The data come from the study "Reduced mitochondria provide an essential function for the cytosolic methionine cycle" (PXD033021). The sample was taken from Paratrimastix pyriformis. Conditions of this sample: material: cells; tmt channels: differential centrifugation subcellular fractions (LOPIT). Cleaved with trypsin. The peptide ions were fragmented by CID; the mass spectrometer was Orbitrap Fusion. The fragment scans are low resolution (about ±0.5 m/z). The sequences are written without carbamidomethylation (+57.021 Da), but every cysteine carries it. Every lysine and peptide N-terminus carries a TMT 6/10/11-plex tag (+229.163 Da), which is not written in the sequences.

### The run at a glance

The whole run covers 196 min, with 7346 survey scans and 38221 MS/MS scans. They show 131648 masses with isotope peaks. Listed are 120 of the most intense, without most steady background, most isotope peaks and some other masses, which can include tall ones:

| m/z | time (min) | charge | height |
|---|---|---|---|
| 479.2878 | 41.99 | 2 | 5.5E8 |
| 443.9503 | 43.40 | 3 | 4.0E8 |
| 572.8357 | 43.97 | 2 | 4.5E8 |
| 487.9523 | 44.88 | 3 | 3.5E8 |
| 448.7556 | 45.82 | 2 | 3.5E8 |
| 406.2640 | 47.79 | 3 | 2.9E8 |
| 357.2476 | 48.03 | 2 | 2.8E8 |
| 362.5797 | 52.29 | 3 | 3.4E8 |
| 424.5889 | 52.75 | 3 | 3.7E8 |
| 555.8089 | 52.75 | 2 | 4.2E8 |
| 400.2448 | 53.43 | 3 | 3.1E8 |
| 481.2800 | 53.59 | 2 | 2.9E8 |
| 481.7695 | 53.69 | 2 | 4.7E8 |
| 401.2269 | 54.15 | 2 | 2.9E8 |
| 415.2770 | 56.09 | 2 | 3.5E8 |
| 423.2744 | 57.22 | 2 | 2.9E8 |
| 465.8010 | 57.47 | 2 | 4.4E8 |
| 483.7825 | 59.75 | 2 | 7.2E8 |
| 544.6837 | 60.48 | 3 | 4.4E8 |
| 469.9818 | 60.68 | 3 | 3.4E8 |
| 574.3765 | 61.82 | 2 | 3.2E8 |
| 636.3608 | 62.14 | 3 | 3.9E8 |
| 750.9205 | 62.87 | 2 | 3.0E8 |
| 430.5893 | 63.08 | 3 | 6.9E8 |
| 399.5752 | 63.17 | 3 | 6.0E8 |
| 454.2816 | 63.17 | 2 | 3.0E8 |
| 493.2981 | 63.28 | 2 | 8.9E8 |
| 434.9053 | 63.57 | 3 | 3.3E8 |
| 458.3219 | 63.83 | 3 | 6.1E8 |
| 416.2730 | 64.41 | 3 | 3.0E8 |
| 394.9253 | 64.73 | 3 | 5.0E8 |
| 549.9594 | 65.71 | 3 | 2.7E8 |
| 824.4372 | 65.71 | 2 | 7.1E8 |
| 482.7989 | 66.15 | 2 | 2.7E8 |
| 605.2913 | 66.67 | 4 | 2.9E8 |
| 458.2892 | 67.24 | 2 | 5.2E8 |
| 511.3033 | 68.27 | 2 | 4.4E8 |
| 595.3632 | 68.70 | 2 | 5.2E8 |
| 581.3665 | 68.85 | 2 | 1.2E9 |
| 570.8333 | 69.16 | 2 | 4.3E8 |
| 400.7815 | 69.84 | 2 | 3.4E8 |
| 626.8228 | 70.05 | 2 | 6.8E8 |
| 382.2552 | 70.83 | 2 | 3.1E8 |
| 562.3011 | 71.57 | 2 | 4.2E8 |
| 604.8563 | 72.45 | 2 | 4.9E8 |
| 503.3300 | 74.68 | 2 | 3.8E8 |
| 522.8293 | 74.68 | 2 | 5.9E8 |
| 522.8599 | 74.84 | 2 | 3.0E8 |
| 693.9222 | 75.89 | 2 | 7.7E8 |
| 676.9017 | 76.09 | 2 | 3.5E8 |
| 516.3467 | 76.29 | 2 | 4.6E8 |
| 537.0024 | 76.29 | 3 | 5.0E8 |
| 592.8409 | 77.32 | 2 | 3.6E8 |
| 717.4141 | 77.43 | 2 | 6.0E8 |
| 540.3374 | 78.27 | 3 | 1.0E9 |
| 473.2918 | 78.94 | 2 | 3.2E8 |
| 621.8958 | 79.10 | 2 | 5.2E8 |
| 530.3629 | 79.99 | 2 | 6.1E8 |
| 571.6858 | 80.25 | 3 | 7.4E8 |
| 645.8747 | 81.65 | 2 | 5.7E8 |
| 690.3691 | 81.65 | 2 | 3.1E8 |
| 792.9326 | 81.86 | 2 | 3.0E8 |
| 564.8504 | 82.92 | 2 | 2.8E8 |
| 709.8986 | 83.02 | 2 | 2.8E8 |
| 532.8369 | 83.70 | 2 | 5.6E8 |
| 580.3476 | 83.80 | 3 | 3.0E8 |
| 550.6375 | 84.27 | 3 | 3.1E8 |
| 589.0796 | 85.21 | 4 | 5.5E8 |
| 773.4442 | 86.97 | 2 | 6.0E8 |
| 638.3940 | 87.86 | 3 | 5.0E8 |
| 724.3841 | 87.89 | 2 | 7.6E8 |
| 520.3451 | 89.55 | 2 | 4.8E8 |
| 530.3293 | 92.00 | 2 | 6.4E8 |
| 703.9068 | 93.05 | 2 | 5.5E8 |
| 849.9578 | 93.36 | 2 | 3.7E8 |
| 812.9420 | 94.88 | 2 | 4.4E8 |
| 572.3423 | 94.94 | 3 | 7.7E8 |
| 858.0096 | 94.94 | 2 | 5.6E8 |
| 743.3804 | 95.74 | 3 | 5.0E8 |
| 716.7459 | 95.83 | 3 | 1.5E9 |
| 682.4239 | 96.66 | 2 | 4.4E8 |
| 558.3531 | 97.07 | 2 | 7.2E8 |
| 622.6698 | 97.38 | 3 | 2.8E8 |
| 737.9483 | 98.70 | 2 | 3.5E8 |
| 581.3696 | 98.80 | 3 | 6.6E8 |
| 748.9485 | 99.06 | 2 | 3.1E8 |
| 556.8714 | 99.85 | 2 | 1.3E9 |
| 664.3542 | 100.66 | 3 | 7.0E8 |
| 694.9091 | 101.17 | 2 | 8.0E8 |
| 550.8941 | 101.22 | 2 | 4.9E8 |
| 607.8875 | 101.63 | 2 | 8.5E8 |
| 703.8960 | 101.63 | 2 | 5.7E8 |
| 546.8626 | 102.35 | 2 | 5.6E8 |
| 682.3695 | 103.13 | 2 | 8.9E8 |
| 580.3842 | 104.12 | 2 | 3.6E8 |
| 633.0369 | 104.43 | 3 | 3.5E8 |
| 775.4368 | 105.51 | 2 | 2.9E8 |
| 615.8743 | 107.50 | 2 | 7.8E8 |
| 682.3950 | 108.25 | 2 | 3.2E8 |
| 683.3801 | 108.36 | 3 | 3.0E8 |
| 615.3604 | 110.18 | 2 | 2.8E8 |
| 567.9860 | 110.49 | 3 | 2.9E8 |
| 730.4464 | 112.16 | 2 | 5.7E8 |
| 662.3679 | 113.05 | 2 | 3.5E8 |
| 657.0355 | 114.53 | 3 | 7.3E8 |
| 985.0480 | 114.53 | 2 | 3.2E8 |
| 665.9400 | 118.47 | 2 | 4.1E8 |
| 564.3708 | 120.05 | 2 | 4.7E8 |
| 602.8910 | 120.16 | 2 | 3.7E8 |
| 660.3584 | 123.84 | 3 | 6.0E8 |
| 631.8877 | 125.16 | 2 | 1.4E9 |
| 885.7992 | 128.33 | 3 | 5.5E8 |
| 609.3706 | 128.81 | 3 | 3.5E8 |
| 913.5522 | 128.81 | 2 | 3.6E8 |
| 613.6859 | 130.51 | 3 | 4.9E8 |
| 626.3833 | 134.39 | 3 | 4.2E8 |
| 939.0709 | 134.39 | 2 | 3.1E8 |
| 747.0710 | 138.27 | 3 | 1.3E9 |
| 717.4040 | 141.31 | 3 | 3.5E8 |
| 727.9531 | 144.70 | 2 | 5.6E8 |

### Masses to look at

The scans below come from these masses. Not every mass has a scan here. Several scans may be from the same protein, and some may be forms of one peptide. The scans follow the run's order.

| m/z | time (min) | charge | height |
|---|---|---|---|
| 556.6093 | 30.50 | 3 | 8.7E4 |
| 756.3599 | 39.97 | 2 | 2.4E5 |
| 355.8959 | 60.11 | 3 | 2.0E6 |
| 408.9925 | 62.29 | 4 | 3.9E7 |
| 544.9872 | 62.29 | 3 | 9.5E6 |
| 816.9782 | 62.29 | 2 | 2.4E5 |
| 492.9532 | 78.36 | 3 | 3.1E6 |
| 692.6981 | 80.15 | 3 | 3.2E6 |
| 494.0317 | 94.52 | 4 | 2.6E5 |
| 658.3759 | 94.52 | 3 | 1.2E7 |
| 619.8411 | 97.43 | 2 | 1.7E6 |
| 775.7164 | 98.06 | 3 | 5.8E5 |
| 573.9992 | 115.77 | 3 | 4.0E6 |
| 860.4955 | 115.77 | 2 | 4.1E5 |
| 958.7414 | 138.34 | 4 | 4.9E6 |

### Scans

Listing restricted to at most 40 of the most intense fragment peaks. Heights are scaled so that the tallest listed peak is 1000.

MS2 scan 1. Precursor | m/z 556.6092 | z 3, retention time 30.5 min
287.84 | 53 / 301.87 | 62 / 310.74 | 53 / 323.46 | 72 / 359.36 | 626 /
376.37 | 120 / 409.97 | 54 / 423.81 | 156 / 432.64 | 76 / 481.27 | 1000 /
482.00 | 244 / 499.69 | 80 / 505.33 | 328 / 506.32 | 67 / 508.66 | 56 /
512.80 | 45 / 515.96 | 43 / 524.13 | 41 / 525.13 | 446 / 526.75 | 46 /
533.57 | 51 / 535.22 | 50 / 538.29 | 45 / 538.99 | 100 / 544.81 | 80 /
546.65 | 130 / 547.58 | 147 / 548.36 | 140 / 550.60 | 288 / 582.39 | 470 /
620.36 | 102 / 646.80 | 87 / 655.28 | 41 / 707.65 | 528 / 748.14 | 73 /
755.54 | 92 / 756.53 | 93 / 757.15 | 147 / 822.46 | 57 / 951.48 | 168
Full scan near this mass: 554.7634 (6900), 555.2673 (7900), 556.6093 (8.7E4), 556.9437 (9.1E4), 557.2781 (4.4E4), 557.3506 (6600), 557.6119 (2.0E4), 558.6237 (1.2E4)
Shortlist: {"RSEDEDSDEK": "very strong"}
Marked peaks:
376.37 y1
505.33 y2
620.36 y3
310.74 y3++
822.46 y5
951.48 y6
359.36 b4++
423.81 b5++
481.27 b6++
525.13 b7++
582.39 b8++
646.80 b9++
550.60 parent-H2O+++
506.32 y2 isotope

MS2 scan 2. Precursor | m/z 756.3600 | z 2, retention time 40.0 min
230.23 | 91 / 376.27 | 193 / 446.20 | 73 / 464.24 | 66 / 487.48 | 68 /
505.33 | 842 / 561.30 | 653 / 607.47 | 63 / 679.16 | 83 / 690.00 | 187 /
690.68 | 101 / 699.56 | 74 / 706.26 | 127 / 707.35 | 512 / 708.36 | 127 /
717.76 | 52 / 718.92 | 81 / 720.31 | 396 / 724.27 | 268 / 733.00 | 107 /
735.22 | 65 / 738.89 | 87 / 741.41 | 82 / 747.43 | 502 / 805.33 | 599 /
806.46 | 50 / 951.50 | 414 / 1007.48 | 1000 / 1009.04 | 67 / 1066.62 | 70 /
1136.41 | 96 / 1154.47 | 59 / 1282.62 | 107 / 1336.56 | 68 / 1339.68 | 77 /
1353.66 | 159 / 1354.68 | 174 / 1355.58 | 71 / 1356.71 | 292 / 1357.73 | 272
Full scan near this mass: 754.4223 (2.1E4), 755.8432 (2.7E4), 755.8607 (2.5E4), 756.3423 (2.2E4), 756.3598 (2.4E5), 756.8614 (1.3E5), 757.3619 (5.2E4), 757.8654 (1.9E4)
Relative to scan 1, this peptide measures about 156.10 Da lighter. Recurring here: that scan's y1, y2 and y6.
Shortlist: {"SEDEDSDEK": "very strong"}
Marked peaks:
376.27 y1
505.33 y2
707.35 y4
951.50 y6
1066.62 y7
446.20 b2
561.30 b3
805.33 b5
1007.48 b7
1136.41 b8
747.43 parent-H2O++
708.36 y4 isotope
806.46 b5 isotope

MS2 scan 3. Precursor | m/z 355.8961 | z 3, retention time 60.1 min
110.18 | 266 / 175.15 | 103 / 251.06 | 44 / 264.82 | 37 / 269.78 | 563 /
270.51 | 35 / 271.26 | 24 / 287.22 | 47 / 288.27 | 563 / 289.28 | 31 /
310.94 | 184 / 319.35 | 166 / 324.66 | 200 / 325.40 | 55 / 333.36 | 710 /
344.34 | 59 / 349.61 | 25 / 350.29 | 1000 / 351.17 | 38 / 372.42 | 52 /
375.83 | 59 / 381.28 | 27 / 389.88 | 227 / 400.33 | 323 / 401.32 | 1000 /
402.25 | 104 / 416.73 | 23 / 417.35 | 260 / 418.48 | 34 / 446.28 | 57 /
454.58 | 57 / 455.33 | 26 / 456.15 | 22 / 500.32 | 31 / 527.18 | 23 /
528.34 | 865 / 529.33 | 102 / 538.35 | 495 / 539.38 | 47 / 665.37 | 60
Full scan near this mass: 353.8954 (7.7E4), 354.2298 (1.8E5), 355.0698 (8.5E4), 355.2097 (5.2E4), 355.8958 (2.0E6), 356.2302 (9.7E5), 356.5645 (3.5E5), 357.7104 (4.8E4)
Shortlist: {"GLQHLLR": "very strong"}
Marked peaks:
175.15 y1
288.27 y2
401.32 y3
538.35 y4
269.78 y4++
287.22 b1
400.33 b2
528.34 b3
665.37 b4
333.36 b4++
389.88 b5++
446.28 b6++
500.32 a3
350.29 parent-H2O+++
110.18 Imm-H
402.25 y3 isotope
529.33 b3 isotope
539.38 y4 isotope

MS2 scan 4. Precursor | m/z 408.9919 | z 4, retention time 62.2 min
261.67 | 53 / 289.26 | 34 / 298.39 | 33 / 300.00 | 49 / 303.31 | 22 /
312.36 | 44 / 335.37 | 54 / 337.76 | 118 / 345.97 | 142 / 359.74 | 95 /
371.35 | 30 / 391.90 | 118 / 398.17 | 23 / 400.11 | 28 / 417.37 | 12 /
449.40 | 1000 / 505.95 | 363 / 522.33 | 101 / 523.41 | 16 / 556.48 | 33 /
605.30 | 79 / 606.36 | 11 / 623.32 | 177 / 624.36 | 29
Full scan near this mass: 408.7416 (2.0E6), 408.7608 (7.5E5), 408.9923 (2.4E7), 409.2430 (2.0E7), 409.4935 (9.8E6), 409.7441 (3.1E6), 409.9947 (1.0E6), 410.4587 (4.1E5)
Shortlist: {"EYTIDIHKR": "very strong"}
Marked peaks:
335.37 y3++
391.90 y4++
449.40 y5++
505.95 y6++
337.76 y6+++
556.48 y7++
522.33 b2
623.32 b3
605.30 b3-H2O
359.74 b4-H2O++
523.41 b2 isotope
606.36 b3-H2O isotope
624.36 b3 isotope

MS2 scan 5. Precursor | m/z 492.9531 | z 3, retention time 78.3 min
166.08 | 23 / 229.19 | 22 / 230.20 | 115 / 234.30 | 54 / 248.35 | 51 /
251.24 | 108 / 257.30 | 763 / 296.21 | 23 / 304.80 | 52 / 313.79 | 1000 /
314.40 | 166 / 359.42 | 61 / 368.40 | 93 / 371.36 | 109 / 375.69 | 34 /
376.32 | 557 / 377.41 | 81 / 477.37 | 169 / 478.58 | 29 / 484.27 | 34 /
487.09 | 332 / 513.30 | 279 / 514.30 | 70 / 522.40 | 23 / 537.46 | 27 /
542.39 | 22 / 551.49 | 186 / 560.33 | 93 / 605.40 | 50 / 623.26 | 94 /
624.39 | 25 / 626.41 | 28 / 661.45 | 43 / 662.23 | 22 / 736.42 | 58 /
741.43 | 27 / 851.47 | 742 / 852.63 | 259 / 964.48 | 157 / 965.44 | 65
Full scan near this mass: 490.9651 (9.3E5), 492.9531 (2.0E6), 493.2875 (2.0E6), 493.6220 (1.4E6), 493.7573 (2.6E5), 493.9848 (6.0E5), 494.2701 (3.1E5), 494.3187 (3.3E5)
Against scan 4, the neutral mass is about 156.10 Da lighter. Shared peaks include that scan's b2 and b3. Moved by the same mass, divided by the ion's charge: scan 4's y3++ to 257.30 (y2++ here), y4++ to 313.79 (y3++ here), y5++ to 371.36 (y4++ here).
Shortlist: {"EYTIDIHK": "very strong"}
Marked peaks:
376.32 y1
513.30 y2
257.30 y2++
626.41 y3
313.79 y3++
741.43 y4
371.36 y4++
522.40 b2
623.26 b3
736.42 b4
851.47 b5
964.48 b6
551.49 b7++
605.40 b3-H2O
542.39 b7-H2O++
487.09 parent-H2O+++
377.41 y1 isotope
514.30 y2 isotope
624.39 b3 isotope
852.63 b5 isotope
965.44 b6 isotope

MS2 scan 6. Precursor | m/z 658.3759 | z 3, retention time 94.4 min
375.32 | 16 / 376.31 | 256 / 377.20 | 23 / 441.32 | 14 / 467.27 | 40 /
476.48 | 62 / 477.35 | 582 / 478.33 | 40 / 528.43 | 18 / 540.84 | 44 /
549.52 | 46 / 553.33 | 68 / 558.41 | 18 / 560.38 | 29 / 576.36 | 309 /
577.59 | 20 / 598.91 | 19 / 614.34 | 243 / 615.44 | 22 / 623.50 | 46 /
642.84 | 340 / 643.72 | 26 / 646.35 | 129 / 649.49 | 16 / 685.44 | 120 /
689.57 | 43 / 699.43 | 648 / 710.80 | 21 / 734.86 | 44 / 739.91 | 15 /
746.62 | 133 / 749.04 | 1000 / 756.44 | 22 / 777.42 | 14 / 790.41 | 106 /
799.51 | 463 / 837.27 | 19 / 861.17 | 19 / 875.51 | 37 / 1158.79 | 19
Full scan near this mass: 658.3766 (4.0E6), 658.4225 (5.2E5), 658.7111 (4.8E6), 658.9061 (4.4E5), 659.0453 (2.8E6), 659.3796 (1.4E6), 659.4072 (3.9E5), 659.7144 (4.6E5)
Shortlist: {"SHVPAETFEGLVTK": "very strong"}
Marked peaks:
376.31 y1
477.35 y2
576.36 y3
689.57 y4
746.62 y5
875.51 y6
710.80 y11++
553.33 b3
476.48 b7++
614.34 b9++
642.84 b10++
699.43 b11++
749.04 b12++
799.51 b13++
467.27 b7-H2O++
540.84 b8-H2O++
790.41 b13-H2O++
377.20 y1 isotope
478.33 y2 isotope

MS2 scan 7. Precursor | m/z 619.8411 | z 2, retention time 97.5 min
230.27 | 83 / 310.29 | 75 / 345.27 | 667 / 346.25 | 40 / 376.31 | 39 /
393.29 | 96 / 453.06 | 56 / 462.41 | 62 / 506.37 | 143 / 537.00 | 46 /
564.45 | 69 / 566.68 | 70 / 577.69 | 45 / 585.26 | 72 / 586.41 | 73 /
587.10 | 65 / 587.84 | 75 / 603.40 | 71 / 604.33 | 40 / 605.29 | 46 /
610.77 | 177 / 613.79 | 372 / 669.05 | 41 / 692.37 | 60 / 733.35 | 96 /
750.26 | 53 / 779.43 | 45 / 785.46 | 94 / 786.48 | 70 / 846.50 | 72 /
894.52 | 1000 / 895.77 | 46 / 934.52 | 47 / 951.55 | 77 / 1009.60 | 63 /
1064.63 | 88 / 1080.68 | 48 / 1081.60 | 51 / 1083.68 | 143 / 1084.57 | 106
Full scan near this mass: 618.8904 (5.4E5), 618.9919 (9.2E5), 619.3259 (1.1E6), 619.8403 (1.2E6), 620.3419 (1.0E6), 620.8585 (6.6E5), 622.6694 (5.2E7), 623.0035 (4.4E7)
Shortlist: {"YIWSN[Deamidated]GIR": "very strong"}
Marked peaks:
345.27 y3
733.35 y6
846.50 y7
393.29 b1
506.37 b2
692.37 b3
779.43 b4
894.52 b5
951.55 b6
1064.63 b7
934.52 b6-NH3
610.77 parent-H2O++

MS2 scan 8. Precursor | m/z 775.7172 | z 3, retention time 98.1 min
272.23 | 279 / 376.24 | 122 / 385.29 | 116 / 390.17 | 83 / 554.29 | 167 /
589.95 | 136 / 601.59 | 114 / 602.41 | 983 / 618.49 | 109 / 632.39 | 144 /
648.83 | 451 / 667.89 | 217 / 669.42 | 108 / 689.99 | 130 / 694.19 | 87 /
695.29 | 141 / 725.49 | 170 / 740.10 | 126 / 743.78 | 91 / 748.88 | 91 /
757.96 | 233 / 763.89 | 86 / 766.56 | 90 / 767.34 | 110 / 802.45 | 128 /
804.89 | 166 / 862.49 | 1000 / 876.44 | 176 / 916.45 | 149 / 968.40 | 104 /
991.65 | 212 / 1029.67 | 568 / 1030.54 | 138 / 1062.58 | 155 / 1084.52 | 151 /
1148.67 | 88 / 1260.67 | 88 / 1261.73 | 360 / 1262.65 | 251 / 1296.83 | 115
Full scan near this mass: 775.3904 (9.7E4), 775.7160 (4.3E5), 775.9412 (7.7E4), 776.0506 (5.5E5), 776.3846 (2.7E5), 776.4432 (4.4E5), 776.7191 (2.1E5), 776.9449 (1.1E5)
Shortlist: {"CPWWGLPHACNDPEK": "very strong"}
Marked peaks:
376.24 y1
602.41 y3
991.65 y6
1062.58 y7
1296.83 y9
648.83 y9++
968.40 y14++
390.17 b1
916.45 b5
1029.67 b6
632.39 b8++
667.89 b9++
804.89 b11++
862.49 b12++
1030.54 b6 isotope

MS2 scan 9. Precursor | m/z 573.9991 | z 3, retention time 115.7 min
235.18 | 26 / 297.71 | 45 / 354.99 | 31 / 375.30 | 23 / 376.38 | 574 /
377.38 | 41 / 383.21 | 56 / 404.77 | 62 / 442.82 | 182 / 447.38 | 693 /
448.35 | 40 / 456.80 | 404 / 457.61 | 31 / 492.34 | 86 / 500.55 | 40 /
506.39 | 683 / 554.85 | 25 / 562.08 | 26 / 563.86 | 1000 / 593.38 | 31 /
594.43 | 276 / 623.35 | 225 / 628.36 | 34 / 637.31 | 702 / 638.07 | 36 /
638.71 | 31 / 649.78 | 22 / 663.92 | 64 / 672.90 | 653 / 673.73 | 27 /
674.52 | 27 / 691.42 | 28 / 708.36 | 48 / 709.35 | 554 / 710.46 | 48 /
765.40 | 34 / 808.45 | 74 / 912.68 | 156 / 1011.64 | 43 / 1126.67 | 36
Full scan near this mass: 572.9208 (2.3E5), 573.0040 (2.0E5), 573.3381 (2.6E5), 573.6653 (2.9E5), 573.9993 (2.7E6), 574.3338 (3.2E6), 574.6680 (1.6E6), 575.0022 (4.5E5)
Shortlist: {"HIIDGFVDFAK": "very strong"}
Marked peaks:
376.38 y1
447.38 y2
594.43 y3
709.35 y4
808.45 y5
404.77 y5++
593.38 b3
708.36 b4
765.40 b5
383.21 b5++
912.68 b6
456.80 b6++
1011.64 b7
506.39 b7++
1126.67 b8
563.86 b8++
637.31 b9++
672.90 b10++
554.85 b8-H2O++
628.36 b9-H2O++
663.92 b10-H2O++
377.38 y1 isotope
448.35 y2 isotope
710.46 y4 isotope

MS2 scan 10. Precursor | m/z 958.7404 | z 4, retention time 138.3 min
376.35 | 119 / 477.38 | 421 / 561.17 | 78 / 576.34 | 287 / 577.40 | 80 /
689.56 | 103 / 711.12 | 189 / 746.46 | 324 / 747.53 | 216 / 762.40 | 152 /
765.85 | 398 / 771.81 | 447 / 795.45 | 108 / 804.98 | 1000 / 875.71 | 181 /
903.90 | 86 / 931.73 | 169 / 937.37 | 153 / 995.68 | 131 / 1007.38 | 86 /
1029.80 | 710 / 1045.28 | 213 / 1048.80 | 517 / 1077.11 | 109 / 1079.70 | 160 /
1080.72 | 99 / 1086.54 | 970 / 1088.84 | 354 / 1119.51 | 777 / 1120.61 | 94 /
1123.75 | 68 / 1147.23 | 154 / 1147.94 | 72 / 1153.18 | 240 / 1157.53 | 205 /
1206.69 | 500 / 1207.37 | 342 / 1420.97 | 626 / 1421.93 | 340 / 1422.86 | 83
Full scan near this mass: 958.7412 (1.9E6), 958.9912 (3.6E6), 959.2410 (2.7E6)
Relative to scan 6, this peptide measures about 1858.83 Da heavier. Shared peaks include scan 6's y1, y2, y3, y4, y5, y6 and y11++.
Shortlist: {"SEDEDSDEKFYSVVSHVPAETFEGLVTK": "very strong"}
Marked peaks:
376.35 y1
477.38 y2
576.34 y3
689.56 y4
746.46 y5
875.71 y6
1123.75 y8
1420.97 y11
711.12 y11++
561.17 b3
1007.38 b7
995.68 b13++
1045.28 b14++
1088.84 b15++
1157.53 b16++
771.81 b16+++
1206.69 b17++
804.98 b17+++
903.90 b20+++
1029.80 b23+++
1048.80 b24+++
1086.54 b25+++
1119.51 b26+++
1153.18 b27+++
1079.70 b15-H2O++
1147.94 b16-H2O++
577.40 y3 isotope
1421.93 y11 isotope

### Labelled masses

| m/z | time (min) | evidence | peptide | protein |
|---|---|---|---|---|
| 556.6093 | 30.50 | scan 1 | RSEDEDSDEK | DNA repair protein RAD50 (A0ABQ8UTX3) |
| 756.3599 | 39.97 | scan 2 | SEDEDSDEK | DNA repair protein RAD50 (A0ABQ8UTX3) |
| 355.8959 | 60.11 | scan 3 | GLQHLLR | Uncharacterized protein (A0ABQ8UI28) |
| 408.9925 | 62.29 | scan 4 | EYTIDIHKR | DNA repair protein RAD50 (A0ABQ8UTX3) |
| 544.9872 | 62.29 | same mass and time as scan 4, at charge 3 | EYTIDIHKR | DNA repair protein RAD50 (A0ABQ8UTX3) |
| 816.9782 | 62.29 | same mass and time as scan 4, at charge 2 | EYTIDIHKR | DNA repair protein RAD50 (A0ABQ8UTX3) |
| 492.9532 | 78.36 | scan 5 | EYTIDIHK | DNA repair protein RAD50 (A0ABQ8UTX3) |
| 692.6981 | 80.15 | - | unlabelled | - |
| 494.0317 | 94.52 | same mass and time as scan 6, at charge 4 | SHVPAETFEGLVTK | DNA repair protein RAD50 (A0ABQ8UTX3) |
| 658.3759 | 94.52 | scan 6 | SHVPAETFEGLVTK | DNA repair protein RAD50 (A0ABQ8UTX3) |
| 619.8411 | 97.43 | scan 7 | YIWSN[Deamidated]GIR | DNA repair protein RAD50 (A0ABQ8UTX3) |
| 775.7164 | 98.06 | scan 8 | CPWWGLPHACNDPEK | Uncharacterized protein (A0ABQ8UI28) |
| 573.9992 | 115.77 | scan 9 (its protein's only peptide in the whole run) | HIIDGFVDFAK | COMM domain-containing protein (A0ABQ8URS3) (rests on one peptide) |
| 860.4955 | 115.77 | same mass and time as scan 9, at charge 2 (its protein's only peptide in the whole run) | HIIDGFVDFAK | COMM domain-containing protein (A0ABQ8URS3) (rests on one peptide) |
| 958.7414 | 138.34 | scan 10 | SEDEDSDEKFYSVVSHVPAETFEGLVTK | DNA repair protein RAD50 (A0ABQ8UTX3) |

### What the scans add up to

- Scans 1, 2, 4, 5, 6, 7 and 10: 7 peptides of DNA repair protein RAD50 (PAPYR_561, A0ABQ8UTX3). These scans cover residues 58-66, 105-112 and 126-154 of its 819 residues.
- Scans 3 and 8: 2 peptides of Uncharacterized protein (PAPYR_6917, A0ABQ8UI28). These scans cover residues 197-203 and 250-264 of its 401 residues.